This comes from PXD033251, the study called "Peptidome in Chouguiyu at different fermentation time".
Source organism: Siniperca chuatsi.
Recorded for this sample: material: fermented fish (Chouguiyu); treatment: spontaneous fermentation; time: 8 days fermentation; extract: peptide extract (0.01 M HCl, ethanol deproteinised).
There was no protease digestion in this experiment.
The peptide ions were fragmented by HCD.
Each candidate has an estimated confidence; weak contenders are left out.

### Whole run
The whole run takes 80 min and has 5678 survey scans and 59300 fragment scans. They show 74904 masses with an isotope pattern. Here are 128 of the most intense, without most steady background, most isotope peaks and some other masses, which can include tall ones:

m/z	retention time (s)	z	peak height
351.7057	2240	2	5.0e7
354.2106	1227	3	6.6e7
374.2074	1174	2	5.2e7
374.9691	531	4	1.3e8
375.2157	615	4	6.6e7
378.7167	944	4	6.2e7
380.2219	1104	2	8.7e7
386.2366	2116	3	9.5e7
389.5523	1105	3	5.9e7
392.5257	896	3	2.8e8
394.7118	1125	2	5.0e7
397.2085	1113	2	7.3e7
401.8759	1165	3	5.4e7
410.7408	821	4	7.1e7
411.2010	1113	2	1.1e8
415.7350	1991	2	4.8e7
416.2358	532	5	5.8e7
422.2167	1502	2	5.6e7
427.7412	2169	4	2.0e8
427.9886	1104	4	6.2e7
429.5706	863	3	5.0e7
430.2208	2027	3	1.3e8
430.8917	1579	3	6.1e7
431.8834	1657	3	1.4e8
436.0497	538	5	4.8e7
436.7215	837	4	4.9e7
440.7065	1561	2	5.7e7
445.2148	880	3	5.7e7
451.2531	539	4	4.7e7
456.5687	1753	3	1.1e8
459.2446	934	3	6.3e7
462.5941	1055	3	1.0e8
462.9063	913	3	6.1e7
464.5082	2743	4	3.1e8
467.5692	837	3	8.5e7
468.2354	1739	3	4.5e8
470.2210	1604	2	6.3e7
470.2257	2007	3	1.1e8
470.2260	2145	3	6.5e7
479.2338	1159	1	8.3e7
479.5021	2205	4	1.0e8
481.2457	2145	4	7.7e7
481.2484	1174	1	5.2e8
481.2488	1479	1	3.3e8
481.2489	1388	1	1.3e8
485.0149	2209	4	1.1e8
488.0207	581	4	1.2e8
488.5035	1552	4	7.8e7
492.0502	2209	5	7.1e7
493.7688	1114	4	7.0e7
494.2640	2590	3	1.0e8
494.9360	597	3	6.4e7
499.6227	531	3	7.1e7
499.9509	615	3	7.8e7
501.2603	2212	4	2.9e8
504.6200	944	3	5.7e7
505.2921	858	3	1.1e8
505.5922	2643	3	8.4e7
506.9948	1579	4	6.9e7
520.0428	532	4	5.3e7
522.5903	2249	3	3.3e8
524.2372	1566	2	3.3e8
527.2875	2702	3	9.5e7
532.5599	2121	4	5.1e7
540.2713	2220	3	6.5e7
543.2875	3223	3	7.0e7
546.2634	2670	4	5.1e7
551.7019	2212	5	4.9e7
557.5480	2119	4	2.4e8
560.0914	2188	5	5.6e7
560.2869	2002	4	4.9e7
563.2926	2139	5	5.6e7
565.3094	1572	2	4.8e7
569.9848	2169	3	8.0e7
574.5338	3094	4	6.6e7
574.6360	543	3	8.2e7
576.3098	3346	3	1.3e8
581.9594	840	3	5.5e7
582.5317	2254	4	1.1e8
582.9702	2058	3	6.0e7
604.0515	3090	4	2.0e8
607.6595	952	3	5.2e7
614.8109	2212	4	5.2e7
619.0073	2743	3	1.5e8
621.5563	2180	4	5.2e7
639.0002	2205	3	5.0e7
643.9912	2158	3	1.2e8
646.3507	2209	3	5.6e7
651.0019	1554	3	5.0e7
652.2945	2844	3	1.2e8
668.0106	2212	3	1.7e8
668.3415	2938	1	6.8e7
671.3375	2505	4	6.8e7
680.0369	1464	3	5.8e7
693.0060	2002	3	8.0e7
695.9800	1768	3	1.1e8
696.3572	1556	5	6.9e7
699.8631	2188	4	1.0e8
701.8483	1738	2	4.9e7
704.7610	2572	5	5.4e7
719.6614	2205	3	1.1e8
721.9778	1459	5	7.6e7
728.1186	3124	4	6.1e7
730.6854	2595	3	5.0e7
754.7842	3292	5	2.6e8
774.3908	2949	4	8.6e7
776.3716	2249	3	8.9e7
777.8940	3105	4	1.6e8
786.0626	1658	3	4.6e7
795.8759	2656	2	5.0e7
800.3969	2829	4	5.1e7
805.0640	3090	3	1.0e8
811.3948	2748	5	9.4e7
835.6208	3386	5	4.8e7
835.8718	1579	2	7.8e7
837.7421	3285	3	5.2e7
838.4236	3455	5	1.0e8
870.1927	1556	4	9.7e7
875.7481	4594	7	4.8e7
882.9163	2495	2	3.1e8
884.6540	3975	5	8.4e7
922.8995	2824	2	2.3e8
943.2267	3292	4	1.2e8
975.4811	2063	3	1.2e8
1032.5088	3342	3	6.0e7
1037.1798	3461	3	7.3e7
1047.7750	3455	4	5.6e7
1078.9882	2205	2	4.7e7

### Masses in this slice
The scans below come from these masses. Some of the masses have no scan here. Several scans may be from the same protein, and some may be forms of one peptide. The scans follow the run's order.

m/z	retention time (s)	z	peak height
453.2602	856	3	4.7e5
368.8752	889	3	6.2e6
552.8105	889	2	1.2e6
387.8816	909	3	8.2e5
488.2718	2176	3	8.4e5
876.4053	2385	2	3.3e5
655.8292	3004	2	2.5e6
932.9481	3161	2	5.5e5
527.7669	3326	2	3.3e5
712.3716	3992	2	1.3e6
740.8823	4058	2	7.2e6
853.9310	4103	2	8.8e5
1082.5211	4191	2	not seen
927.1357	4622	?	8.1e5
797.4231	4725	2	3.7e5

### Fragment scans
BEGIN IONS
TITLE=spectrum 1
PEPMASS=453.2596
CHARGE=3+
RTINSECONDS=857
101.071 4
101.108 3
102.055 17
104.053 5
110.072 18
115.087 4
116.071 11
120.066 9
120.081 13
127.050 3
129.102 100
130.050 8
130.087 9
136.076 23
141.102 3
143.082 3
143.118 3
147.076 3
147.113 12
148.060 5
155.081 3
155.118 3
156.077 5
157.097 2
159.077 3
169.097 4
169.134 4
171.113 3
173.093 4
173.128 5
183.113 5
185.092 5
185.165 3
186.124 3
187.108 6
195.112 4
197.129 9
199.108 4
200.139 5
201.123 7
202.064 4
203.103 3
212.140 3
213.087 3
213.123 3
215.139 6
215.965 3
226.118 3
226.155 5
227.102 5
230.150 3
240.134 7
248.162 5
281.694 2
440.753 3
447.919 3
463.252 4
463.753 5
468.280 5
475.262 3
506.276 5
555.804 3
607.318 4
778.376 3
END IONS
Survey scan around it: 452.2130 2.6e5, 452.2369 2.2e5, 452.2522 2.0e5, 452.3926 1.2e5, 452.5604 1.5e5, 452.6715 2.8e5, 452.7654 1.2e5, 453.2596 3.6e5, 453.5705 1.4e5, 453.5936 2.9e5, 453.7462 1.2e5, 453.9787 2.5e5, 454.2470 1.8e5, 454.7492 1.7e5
Suggested sequence: PRVKVGNEMVTK (90%)
Protein: Fast skeletal muscle myosin heavy chain isoform 3 (G0YU50, Siniperca chuatsi)
Ion assignments: [(129.102, "y1-H2O"), (102.055, "imm E"), (147.113, "y1"), (116.071, "y2-NH3++"), (130.087, "y1-NH3"), (506.276, "b9++"), (104.053, "imm M"), (248.162, "y2"), (607.318, "y5"), (555.804, "b10++"), (230.150, "y2-H2O"), (778.376, "y7"), (440.753, "b8++"), (101.108, "imm K"), (281.694, "b5-H2O++")]

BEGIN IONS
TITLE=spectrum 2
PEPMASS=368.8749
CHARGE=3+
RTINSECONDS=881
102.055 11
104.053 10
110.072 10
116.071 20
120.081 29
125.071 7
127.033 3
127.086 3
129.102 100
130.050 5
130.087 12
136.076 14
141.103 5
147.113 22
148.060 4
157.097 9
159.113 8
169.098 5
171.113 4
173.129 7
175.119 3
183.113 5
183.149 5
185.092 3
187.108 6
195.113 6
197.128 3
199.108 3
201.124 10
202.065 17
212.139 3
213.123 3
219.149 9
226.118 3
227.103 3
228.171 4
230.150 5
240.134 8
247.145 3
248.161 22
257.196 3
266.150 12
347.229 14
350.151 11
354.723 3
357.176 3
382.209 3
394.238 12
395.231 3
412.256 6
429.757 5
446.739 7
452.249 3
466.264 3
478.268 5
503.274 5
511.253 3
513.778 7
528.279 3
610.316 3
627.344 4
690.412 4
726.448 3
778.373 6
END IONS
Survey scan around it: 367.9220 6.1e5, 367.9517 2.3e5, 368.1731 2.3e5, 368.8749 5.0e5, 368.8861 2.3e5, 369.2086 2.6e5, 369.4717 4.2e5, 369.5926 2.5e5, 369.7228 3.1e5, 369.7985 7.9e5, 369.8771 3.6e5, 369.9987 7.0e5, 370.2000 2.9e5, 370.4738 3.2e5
Against scan 1, this peptide measures about 253.15 Da lighter. Recurring here: scan 1's y1, y2 and y7.
Suggested sequence: VKVGNEMVTK (99%)
Protein: Fast skeletal muscle myosin heavy chain isoform 3 (G0YU50, Siniperca chuatsi)
Ion assignments: [(129.102, "y1-H2O"), (248.161, "y2"), (147.113, "y1"), (116.071, "y2-NH3++"), (347.229, "y3"), (130.087, "y1-NH3"), (102.055, "imm E"), (104.053, "imm M"), (778.373, "y7"), (478.268, "y4"), (503.274, "y9++"), (230.150, "y2-H2O"), (228.171, "b2"), (627.344, "b6"), (610.316, "b6-NH3")]

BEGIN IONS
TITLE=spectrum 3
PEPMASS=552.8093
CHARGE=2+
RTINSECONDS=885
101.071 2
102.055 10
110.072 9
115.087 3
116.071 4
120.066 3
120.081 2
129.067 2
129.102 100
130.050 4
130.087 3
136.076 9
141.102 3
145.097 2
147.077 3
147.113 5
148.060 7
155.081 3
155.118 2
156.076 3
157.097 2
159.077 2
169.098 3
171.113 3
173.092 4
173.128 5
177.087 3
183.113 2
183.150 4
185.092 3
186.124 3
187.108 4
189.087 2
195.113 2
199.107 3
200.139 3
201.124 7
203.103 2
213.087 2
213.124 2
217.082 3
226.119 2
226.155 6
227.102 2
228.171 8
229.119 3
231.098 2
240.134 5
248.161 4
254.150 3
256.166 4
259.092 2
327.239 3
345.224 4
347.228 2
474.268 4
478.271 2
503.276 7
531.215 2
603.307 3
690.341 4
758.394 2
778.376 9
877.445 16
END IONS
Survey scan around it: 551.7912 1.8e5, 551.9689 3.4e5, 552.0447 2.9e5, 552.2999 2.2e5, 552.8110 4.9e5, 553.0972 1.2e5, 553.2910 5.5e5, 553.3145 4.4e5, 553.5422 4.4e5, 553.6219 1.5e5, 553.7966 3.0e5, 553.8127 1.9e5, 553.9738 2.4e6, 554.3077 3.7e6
The same neutral mass as scan 2, in a different charge state and at about the same time. Recurring here: that scan's b2, y1, y2, y3, y4, y7 and y9++.
Suggested sequence: VKVGNEMVTK (99%)
Protein: Fast skeletal muscle myosin heavy chain isoform 3 (G0YU50, Siniperca chuatsi)
Ion assignments: [(129.102, "y1-H2O"), (877.445, "y8"), (102.055, "imm E"), (778.376, "y7"), (228.171, "b2"), (503.276, "y9++"), (147.113, "y1"), (248.161, "y2"), (130.087, "y1-NH3"), (327.239, "b3"), (478.271, "y4"), (347.228, "y3"), (758.394, "b7")]

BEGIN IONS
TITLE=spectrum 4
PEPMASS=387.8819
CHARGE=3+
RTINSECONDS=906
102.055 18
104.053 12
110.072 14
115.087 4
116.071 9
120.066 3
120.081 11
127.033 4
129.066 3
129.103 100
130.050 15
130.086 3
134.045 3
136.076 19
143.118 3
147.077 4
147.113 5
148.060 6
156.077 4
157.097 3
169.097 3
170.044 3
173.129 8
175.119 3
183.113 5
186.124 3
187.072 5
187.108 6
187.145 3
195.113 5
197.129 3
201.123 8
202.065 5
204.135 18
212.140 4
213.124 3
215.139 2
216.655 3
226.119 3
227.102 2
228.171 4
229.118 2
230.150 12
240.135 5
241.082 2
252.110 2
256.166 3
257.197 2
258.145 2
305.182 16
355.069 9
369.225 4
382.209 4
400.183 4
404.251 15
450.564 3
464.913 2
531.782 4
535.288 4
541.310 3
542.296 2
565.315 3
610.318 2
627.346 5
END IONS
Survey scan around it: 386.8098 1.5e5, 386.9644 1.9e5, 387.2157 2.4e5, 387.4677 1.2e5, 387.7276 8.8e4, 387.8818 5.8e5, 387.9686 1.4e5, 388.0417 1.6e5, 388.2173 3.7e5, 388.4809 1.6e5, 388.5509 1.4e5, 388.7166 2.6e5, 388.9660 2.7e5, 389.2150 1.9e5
Relative to scan 3, the neutral mass is about 57.02 Da heavier. Recurring here: scan 3's b2. Shifted by that mass, divided by the ion's charge: that scan's y1 to 204.135 (y2 here), y2 to 305.182 (y3 here), y3 to 404.251 (y4 here), y4 to 535.288 (y5 here), y9++ to 531.782 (y10++ here).
Suggested sequence: VKVGNEMVTKG (99%)
Protein: Fast skeletal muscle myosin heavy chain isoform 3 (G0YU50, Siniperca chuatsi)
Ion assignments: [(204.135, "y2"), (102.055, "imm E"), (305.182, "y3"), (404.251, "y4"), (104.053, "imm M"), (187.108, "y2-NH3"), (627.346, "b6"), (535.288, "y5"), (228.171, "b2"), (382.209, "parent-NH3+++"), (531.782, "y10++"), (186.124, "y2-H2O"), (610.318, "b6-NH3")]

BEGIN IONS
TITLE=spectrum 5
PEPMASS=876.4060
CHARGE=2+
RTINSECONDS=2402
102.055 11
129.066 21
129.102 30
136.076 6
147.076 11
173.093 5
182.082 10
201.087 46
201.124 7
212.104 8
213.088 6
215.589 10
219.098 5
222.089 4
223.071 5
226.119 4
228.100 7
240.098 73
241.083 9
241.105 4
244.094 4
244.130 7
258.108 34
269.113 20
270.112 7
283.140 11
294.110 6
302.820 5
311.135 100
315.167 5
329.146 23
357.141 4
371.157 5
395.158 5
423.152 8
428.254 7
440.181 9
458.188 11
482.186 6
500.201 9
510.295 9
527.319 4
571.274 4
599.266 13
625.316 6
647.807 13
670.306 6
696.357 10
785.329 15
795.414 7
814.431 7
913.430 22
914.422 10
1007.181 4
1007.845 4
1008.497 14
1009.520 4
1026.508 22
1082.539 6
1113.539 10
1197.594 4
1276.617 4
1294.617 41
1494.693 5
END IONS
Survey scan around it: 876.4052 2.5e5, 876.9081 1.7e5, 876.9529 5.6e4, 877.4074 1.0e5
Suggested sequence: EQAEPDGTEVADKISY (99%)
Protein: Fast skeletal muscle myosin heavy chain isoform 3 (G0YU50, Siniperca chuatsi)
Ion assignments: [(311.135, "b3-H2O"), (240.098, "b2-H2O"), (201.087, "internal AE"), (1294.617, "y12"), (258.108, "b2"), (329.146, "b3"), (269.113, "y2"), (1008.497, "y9-NH3"), (599.266, "internal PDGTEV"), (647.807, "y12++"), (102.055, "a1"), (458.188, "b4"), (696.357, "y6"), (182.082, "y1"), (510.295, "y4"), (241.083, "b2-NH3"), (500.201, "internal PDGTE"), (440.181, "b4-H2O"), (244.130, "internal DK"), (795.414, "y7"), (201.124, "internal IS"), (1082.539, "y10"), (213.088, "internal PD"), (625.316, "y5"), (136.076, "imm Y"), (371.157, "internal PDGT"), (315.167, "internal ADK"), (173.093, "internal AE-CO"), (1494.693, "y14"), (1276.617, "y12-H2O")]

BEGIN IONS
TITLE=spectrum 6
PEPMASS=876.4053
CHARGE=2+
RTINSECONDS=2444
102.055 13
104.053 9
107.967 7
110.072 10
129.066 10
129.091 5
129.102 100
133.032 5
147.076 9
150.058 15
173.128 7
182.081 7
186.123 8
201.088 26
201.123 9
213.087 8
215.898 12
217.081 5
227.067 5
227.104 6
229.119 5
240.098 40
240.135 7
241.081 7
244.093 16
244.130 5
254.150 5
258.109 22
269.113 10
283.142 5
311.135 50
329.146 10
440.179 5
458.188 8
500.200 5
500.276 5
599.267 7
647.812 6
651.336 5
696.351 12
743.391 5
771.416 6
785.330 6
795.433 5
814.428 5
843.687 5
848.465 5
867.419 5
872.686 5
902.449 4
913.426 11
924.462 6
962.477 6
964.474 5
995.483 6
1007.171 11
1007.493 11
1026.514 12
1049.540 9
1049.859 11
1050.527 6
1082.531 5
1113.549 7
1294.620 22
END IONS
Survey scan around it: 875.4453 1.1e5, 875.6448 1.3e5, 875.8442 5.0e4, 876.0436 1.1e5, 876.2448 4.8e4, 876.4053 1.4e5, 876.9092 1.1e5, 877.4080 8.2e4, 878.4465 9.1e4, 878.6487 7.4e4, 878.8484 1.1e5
The same precursor as scan 5. Recurring here: that scan's b3, b4, y1, y2, y6, y10, y12 and y12++.
Suggested sequence: EQAEPDGTEVADKISY (99%)
Protein: Fast skeletal muscle myosin heavy chain isoform 3 (G0YU50, Siniperca chuatsi)
Ion assignments: [(311.135, "b3-H2O"), (240.098, "b2-H2O"), (1294.620, "y12"), (258.109, "b2"), (102.055, "a1"), (696.351, "y6"), (1007.493, "y9-H2O"), (329.146, "b3"), (269.113, "y2"), (458.188, "b4"), (182.081, "y1"), (241.081, "b2-NH3"), (599.267, "internal PDGTEV"), (924.462, "y8"), (647.812, "y12++"), (440.179, "b4-H2O"), (500.200, "internal PDGTE"), (795.433, "y7"), (1082.531, "y10")]

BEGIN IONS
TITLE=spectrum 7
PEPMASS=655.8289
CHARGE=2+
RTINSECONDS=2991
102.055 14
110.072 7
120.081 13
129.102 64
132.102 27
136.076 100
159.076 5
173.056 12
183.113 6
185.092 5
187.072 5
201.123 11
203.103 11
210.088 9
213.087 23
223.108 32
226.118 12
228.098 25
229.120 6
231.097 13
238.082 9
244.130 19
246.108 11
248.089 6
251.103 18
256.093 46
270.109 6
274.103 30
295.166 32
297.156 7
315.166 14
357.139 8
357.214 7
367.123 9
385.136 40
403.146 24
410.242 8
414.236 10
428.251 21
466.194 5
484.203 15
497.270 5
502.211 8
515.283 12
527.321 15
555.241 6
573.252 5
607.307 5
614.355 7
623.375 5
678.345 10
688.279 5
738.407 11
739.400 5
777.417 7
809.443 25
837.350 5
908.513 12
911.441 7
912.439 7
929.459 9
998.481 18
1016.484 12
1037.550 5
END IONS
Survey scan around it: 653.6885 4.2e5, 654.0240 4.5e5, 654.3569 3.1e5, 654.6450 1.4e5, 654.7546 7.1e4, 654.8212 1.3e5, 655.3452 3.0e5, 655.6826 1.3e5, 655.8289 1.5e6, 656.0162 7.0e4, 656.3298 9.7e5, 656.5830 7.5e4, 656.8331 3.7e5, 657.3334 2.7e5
Suggested sequence: DGTEVADKISYL (99%)
Protein: Fast skeletal muscle myosin heavy chain isoform 3 (G0YU50, Siniperca chuatsi)
Ion assignments: [(136.076, "imm Y"), (256.093, "b3-H2O"), (385.136, "b4-H2O"), (223.108, "internal SY-CO"), (295.166, "y2"), (274.103, "b3"), (132.102, "y1"), (809.443, "y7"), (403.146, "b4"), (213.087, "internal TE-H2O"), (428.251, "internal ADKI"), (244.130, "internal DK"), (251.103, "internal SY"), (998.481, "b10-H2O"), (484.203, "b5-H2O"), (102.055, "imm E"), (315.166, "internal ADK"), (231.097, "internal TE"), (1016.484, "b10"), (908.513, "y8"), (173.056, "b2"), (201.123, "internal IS"), (246.108, "a3"), (738.407, "y6"), (203.103, "internal TE-CO"), (414.236, "internal VADK"), (929.459, "b9"), (502.211, "b5"), (912.439, "b9-NH3"), (357.214, "internal DKI"), (911.441, "b9-H2O"), (555.241, "b6-H2O"), (229.120, "internal EV"), (183.113, "internal IS-H2O"), (159.076, "internal GT"), (573.252, "b6"), (1037.550, "y9"), (623.375, "y5"), (187.072, "internal AD"), (688.279, "b7")]

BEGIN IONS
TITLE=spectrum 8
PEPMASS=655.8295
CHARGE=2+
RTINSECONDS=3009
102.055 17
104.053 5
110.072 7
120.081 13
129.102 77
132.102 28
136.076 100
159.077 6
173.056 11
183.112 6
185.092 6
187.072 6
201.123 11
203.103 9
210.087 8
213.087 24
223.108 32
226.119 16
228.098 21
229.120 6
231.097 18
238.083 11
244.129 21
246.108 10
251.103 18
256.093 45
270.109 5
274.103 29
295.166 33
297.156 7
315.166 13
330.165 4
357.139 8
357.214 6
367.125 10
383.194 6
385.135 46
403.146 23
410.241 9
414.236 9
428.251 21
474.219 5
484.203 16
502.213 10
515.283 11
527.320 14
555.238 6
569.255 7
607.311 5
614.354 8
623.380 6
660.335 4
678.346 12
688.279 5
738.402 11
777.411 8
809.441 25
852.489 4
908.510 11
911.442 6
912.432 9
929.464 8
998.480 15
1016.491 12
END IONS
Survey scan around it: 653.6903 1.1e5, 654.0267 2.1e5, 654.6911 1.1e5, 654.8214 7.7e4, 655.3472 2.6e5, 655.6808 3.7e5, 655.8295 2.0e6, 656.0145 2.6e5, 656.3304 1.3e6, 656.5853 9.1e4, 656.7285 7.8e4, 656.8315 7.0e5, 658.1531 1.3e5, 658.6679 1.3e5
The same precursor as scan 7 and at about the same time. Shared peaks include scan 7's b9, b10, y1, y2, y5, y6, y7 and y8.
Suggested sequence: DGTEVADKISYL (99%)
Protein: Fast skeletal muscle myosin heavy chain isoform 3 (G0YU50, Siniperca chuatsi)
Ion assignments: [(136.076, "imm Y"), (385.135, "b4-H2O"), (256.093, "b3-H2O"), (295.166, "y2"), (223.108, "internal SY-CO"), (274.103, "b3"), (132.102, "y1"), (809.441, "y7"), (213.087, "internal TE-H2O"), (403.146, "b4"), (244.129, "internal DK"), (428.251, "internal ADKI"), (231.097, "internal TE"), (251.103, "internal SY"), (102.055, "imm E"), (484.203, "b5-H2O"), (998.480, "b10-H2O"), (315.166, "internal ADK"), (1016.491, "b10"), (738.402, "y6"), (201.123, "internal IS"), (908.510, "y8"), (173.056, "b2"), (502.213, "b5"), (246.108, "a3"), (414.236, "internal VADK"), (203.103, "internal TE-CO"), (912.432, "b9-NH3"), (929.464, "b9"), (911.442, "b9-H2O"), (555.238, "b6-H2O"), (159.077, "internal GT"), (357.214, "internal DKI"), (183.112, "internal IS-H2O"), (187.072, "internal AD"), (623.380, "y5"), (229.120, "internal EV"), (688.279, "b7"), (474.219, "a5"), (330.165, "internal TEV")]

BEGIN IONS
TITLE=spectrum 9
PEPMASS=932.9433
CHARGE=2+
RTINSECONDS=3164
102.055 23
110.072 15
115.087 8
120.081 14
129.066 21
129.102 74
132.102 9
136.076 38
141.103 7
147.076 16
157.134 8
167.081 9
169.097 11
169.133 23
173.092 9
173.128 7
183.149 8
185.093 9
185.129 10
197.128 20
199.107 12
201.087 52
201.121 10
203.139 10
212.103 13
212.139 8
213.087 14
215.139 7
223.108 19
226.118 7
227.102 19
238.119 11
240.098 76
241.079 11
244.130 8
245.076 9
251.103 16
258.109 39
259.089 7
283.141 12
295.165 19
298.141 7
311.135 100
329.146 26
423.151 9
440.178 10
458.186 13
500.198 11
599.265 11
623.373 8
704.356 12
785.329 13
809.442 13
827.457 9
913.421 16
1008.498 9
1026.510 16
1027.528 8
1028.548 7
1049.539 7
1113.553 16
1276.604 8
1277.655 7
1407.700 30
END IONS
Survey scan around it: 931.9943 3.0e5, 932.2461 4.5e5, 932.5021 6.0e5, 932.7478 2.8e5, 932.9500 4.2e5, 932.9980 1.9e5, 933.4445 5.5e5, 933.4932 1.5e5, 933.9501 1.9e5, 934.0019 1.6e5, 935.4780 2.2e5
Compared with scan 5, this peptide measures about 113.07 Da heavier. The peaks in common include that scan's b2, b3 and b4. Shifted by that mass, divided by the ion's charge: that scan's y1 to 295.165 (y2 here), y4 to 623.373 (y5 here), y6 to 809.442 (y7 here), y12 to 1407.700 (y13 here), y12++ to 704.356 (y13++ here).
Suggested sequence: EQAEPDGTEVADKISYL (90%)
Protein: Fast skeletal muscle myosin heavy chain isoform 3 (G0YU50, Siniperca chuatsi)
Ion assignments: [(311.135, "b3-H2O"), (240.098, "b2-H2O"), (258.109, "b2"), (136.076, "imm Y"), (1407.700, "y13"), (329.146, "b3"), (102.055, "a1"), (295.165, "y2"), (458.186, "b4"), (809.442, "y7"), (704.356, "y13++"), (241.079, "b2-NH3"), (500.198, "internal PDGTE"), (599.265, "internal PDGTEV"), (440.178, "b4-H2O"), (132.102, "y1"), (623.373, "y5"), (298.141, "internal AEP")]

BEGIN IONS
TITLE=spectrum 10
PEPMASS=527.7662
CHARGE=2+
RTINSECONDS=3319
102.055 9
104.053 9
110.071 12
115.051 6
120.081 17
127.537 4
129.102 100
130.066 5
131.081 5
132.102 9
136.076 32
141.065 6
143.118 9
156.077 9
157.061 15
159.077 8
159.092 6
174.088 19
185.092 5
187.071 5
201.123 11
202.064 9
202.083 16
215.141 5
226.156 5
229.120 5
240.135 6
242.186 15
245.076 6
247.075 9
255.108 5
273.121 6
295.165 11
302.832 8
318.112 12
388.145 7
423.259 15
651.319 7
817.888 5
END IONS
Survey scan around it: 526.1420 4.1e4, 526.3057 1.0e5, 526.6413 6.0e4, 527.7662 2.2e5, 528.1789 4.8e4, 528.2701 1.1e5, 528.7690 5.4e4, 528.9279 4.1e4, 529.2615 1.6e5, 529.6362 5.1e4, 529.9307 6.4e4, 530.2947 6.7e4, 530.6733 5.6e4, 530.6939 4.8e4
Suggested sequence: NSADMLKYL (95%)
Protein: Fast skeletal muscle myosin heavy chain isoform 3 (G0YU50, Siniperca chuatsi)
Ion assignments: [(136.076, "imm Y"), (174.088, "a2"), (202.083, "b2"), (423.259, "y3"), (318.112, "internal ADM"), (295.165, "y2"), (104.053, "imm M"), (132.102, "y1"), (388.145, "b4"), (273.121, "b3"), (255.108, "b3-H2O")]

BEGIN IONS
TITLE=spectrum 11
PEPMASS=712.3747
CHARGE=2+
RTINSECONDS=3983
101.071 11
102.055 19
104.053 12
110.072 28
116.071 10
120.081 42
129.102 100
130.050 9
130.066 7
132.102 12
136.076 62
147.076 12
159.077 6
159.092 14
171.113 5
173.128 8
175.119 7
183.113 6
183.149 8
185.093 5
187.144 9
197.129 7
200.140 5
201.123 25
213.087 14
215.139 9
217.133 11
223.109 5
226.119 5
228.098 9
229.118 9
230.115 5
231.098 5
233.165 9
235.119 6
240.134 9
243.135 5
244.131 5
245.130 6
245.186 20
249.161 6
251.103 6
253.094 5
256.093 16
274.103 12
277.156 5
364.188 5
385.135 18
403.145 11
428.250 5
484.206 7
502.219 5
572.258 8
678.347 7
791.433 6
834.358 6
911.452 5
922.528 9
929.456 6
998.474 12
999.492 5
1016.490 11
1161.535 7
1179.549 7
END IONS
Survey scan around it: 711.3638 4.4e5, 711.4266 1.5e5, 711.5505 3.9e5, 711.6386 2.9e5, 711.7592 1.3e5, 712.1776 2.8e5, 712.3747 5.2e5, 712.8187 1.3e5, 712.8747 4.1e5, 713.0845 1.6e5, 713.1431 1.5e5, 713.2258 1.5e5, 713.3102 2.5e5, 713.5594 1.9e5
Relative to scan 8, the neutral mass is about 113.09 Da heavier. The peaks in common include scan 8's b3, b4, b5, b9, b10 and y1. Shifted by that mass: scan 8's y7 to 922.528 (y8 here).
Suggested sequence: DGTEVADKISYLL (99%)
Protein: Fast skeletal muscle myosin heavy chain isoform 3 (G0YU50, Siniperca chuatsi)
Ion assignments: [(136.076, "imm Y"), (245.186, "y2"), (102.055, "imm E"), (385.135, "b4-H2O"), (256.093, "b3-H2O"), (998.474, "b10-H2O"), (132.102, "y1"), (274.103, "b3"), (403.145, "b4"), (1016.490, "b10"), (922.528, "y8"), (484.206, "b5-H2O"), (1179.549, "b11"), (1161.535, "b11-H2O"), (929.456, "b9"), (502.219, "b5"), (911.452, "b9-H2O"), (428.250, "internal ADKI"), (364.188, "internal ISY")]

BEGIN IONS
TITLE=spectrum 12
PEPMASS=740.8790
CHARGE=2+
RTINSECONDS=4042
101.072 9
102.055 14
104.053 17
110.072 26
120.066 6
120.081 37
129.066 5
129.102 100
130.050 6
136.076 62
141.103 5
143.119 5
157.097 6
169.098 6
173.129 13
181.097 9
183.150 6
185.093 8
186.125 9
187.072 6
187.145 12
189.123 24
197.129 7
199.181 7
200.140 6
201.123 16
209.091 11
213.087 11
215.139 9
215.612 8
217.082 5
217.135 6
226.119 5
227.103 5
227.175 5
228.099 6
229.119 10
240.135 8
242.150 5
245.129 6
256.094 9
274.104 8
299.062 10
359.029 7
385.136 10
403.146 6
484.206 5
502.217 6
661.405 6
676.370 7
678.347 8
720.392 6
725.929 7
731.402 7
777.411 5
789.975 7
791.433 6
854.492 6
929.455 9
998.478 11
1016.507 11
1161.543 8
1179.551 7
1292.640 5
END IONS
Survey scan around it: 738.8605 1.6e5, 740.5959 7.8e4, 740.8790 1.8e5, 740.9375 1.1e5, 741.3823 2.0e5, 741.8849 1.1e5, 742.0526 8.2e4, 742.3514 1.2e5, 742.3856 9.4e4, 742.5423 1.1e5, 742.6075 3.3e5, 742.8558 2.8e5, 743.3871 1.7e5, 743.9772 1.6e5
Compared with scan 11, this peptide measures about 57.01 Da heavier. Shared peaks include scan 11's b3, b4, b5, b9, b10 and b11.
Suggested sequence: DGTEVADKISYLLG (99%)
Protein: Fast skeletal muscle myosin heavy chain isoform 3 (G0YU50, Siniperca chuatsi)
Ion assignments: [(136.076, "imm Y"), (189.123, "y2"), (102.055, "imm E"), (998.478, "b10-H2O"), (1016.507, "b10"), (385.136, "b4-H2O"), (256.094, "b3-H2O"), (929.455, "b9"), (1161.543, "b11-H2O"), (274.104, "b3"), (1179.551, "b11"), (502.217, "b5"), (403.146, "b4"), (484.206, "b5-H2O"), (1292.640, "b12")]

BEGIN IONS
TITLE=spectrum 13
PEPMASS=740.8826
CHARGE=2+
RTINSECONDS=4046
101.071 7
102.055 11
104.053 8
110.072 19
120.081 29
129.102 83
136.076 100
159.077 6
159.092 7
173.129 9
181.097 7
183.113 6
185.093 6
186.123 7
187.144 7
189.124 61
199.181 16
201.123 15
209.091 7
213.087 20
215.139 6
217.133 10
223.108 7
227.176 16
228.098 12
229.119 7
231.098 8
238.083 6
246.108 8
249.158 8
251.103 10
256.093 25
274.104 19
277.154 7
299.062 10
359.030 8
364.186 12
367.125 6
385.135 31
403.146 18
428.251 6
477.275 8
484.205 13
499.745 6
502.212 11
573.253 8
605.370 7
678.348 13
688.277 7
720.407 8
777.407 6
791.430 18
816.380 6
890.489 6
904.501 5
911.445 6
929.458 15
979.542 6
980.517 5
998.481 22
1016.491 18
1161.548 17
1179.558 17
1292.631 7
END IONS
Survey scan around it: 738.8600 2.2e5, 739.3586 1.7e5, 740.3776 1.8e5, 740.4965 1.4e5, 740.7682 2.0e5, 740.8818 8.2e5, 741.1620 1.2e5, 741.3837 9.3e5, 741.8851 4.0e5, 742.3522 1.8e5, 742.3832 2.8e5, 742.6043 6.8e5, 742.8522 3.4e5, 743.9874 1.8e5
The same precursor as scan 12 and at about the same time. Shared peaks include scan 12's b3, b4, b5, b9, b10, b11, b12 and y2.
Suggested sequence: DGTEVADKISYLLG (99%)
Protein: Fast skeletal muscle myosin heavy chain isoform 3 (G0YU50, Siniperca chuatsi)
Ion assignments: [(136.076, "imm Y"), (189.124, "y2"), (385.135, "b4-H2O"), (256.093, "b3-H2O"), (998.481, "b10-H2O"), (213.087, "internal TE-H2O"), (274.104, "b3"), (403.146, "b4"), (1016.491, "b10"), (1179.558, "b11"), (1161.548, "b11-H2O"), (199.181, "internal LL-CO"), (227.176, "internal LL"), (201.123, "internal IS"), (929.458, "b9"), (484.205, "b5-H2O"), (364.186, "internal ISY"), (102.055, "imm E"), (502.212, "b5"), (251.103, "internal SY"), (173.129, "internal IS-CO"), (249.158, "internal YL-CO"), (231.098, "internal TE"), (573.253, "b6"), (246.108, "a3"), (688.277, "b7"), (229.119, "internal EV"), (277.154, "internal YL"), (223.108, "internal SY-CO"), (1292.631, "b12"), (159.077, "internal GT"), (890.489, "y8-H2O"), (911.445, "b9-H2O"), (816.380, "b8"), (183.113, "internal IS-H2O"), (499.745, "b10-H2O++"), (979.542, "y9"), (428.251, "internal ADKI")]

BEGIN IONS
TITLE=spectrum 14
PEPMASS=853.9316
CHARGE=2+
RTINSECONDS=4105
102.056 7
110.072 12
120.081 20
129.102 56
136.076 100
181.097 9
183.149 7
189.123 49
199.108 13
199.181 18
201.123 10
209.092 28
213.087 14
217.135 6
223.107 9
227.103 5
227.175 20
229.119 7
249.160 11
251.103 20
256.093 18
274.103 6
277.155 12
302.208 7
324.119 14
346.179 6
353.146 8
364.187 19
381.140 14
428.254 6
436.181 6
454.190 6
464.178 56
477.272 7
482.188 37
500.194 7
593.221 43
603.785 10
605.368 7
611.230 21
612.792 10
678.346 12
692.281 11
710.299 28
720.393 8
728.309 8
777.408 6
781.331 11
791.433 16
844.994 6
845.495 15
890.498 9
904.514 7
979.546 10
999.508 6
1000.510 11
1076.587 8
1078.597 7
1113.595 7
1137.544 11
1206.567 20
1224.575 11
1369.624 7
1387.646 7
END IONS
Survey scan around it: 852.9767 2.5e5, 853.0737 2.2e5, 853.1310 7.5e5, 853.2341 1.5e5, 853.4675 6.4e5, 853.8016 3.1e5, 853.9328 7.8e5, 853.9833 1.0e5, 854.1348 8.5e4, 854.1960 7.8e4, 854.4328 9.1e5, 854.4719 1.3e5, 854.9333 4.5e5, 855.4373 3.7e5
Compared with scan 13, this peptide measures about 226.10 Da heavier. The peaks in common include that scan's y2 and y9. Moved by the same mass: that scan's b3 to 500.194 (b5 here), b5 to 728.309 (b7 here).
Suggested sequence: EPDGTEVADKISYLLG (90%)
Protein: Fast skeletal muscle myosin heavy chain isoform 3 (G0YU50, Siniperca chuatsi)
Ion assignments: [(136.076, "imm Y"), (189.123, "y2"), (482.188, "b5-H2O"), (710.299, "b7-H2O"), (209.092, "b2-H2O"), (611.230, "b6-H2O"), (227.175, "internal LL"), (251.103, "internal SY"), (364.187, "internal ISY"), (256.093, "internal DGT-H2O"), (199.181, "internal LL-CO"), (381.140, "b4-H2O"), (324.119, "b3-H2O"), (213.087, "internal PD"), (199.108, "a2"), (277.155, "internal YL"), (1224.575, "b12-H2O"), (781.331, "b8-H2O"), (1137.544, "b11-H2O"), (249.160, "internal YL-CO"), (979.546, "y9"), (612.792, "b12-H2O++"), (201.123, "internal IS"), (223.107, "internal SY-CO"), (890.498, "y8-H2O"), (728.309, "b7"), (102.056, "a1"), (229.119, "internal EV"), (477.272, "internal ISYL"), (1387.646, "b13-H2O"), (500.194, "b5"), (302.208, "y3"), (346.179, "internal ISY-H2O"), (274.103, "internal DGT"), (227.103, "b2")]

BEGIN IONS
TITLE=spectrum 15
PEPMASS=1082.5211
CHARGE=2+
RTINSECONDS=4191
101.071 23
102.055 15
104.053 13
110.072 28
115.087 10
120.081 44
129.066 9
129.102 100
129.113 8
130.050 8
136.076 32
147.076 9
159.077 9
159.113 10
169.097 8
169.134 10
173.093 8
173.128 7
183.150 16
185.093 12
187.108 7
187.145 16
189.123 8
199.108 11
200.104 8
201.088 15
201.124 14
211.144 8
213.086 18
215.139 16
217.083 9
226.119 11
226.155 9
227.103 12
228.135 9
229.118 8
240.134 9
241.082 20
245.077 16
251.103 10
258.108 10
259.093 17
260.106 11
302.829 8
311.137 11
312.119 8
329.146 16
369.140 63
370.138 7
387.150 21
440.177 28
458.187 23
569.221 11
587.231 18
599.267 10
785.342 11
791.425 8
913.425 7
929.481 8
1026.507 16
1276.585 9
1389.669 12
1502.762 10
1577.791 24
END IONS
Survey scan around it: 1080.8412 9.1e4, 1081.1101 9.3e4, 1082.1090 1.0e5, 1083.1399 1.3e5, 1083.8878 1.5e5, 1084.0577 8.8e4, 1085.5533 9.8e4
Suggested sequence: EEQAEPDGTEVADKISYLLG (90%)
Protein: Fast skeletal muscle myosin heavy chain isoform 3 (G0YU50, Siniperca chuatsi)
Ion assignments: [(369.140, "b3-H2O"), (136.076, "imm Y"), (440.177, "b4-H2O"), (1577.791, "y15"), (101.071, "imm Q"), (458.187, "b4"), (387.150, "b3"), (241.082, "b2-H2O"), (587.231, "b5"), (259.093, "b2"), (329.146, "internal EQA"), (102.055, "a1"), (569.221, "b5-H2O"), (311.137, "internal EQA-H2O"), (599.267, "internal PDGTEV"), (189.123, "y2")]

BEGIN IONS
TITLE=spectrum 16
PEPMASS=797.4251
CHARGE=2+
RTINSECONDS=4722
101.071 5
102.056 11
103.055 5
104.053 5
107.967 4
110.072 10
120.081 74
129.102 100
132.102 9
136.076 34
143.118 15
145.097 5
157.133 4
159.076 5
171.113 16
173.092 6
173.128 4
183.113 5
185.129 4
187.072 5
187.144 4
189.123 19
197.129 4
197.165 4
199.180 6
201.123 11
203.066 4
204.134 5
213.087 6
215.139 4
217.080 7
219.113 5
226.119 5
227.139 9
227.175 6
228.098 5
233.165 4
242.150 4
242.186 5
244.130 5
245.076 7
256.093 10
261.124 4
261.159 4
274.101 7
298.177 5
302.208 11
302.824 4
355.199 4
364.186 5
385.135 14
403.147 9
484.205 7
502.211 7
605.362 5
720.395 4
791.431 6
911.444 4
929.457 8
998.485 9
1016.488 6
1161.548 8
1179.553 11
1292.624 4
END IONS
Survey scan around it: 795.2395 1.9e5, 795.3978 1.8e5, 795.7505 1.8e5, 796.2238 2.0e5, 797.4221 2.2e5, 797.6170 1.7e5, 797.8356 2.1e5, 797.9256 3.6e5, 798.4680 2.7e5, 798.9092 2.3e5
Compared with scan 13, the neutral mass is about 113.09 Da heavier. Recurring here: that scan's b3, b4, b5, b9, b10, b11 and b12. Moved by the same mass: scan 13's y2 to 302.208 (y3 here).
Suggested sequence: DGTEVADKISYLLGL (99%)
Protein: Fast skeletal muscle myosin heavy chain isoform 3 (G0YU50, Siniperca chuatsi)
Ion assignments: [(136.076, "imm Y"), (189.123, "y2"), (171.113, "y2-H2O"), (385.135, "b4-H2O"), (102.056, "imm E"), (302.208, "y3"), (1179.553, "b11"), (256.093, "b3-H2O"), (403.147, "b4"), (132.102, "y1"), (998.485, "b10-H2O"), (1161.548, "b11-H2O"), (929.457, "b9"), (274.101, "b3"), (484.205, "b5-H2O"), (502.211, "b5"), (1016.488, "b10"), (364.186, "internal ISY"), (1292.624, "b12"), (911.444, "b9-H2O")]

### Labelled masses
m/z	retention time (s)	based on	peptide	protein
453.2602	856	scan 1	PRVKVGNEMVTK	Fast skeletal muscle myosin heavy chain isoform 3 (G0YU50)
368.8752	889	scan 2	VKVGNEMVTK	Fast skeletal muscle myosin heavy chain isoform 3 (G0YU50)
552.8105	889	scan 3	VKVGNEMVTK	Fast skeletal muscle myosin heavy chain isoform 3 (G0YU50)
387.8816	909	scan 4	VKVGNEMVTKG	Fast skeletal muscle myosin heavy chain isoform 3 (G0YU50)
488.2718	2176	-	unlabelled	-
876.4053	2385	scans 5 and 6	EQAEPDGTEVADKISY	Fast skeletal muscle myosin heavy chain isoform 3 (G0YU50)
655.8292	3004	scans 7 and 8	DGTEVADKISYL	Fast skeletal muscle myosin heavy chain isoform 3 (G0YU50)
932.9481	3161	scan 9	EQAEPDGTEVADKISYL	Fast skeletal muscle myosin heavy chain isoform 3 (G0YU50)
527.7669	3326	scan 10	NSADMLKYL	Fast skeletal muscle myosin heavy chain isoform 3 (G0YU50)
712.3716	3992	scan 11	DGTEVADKISYLL	Fast skeletal muscle myosin heavy chain isoform 3 (G0YU50)
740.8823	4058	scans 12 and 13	DGTEVADKISYLLG	Fast skeletal muscle myosin heavy chain isoform 3 (G0YU50)
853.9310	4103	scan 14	EPDGTEVADKISYLLG	Fast skeletal muscle myosin heavy chain isoform 3 (G0YU50)
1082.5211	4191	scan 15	EEQAEPDGTEVADKISYLLG	Fast skeletal muscle myosin heavy chain isoform 3 (G0YU50)
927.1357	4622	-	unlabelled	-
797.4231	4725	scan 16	DGTEVADKISYLLGL	Fast skeletal muscle myosin heavy chain isoform 3 (G0YU50)

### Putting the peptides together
- Scans 1, 2, 3, 4, 5, 6, 7, 8, 9, 10, 11, 12, 13, 14, 15 and 16: 12 peptides of Fast skeletal muscle myosin heavy chain isoform 3 (G0YU50, Siniperca chuatsi). These scans cover residues 372-401 and 404-416 of its 1937 residues.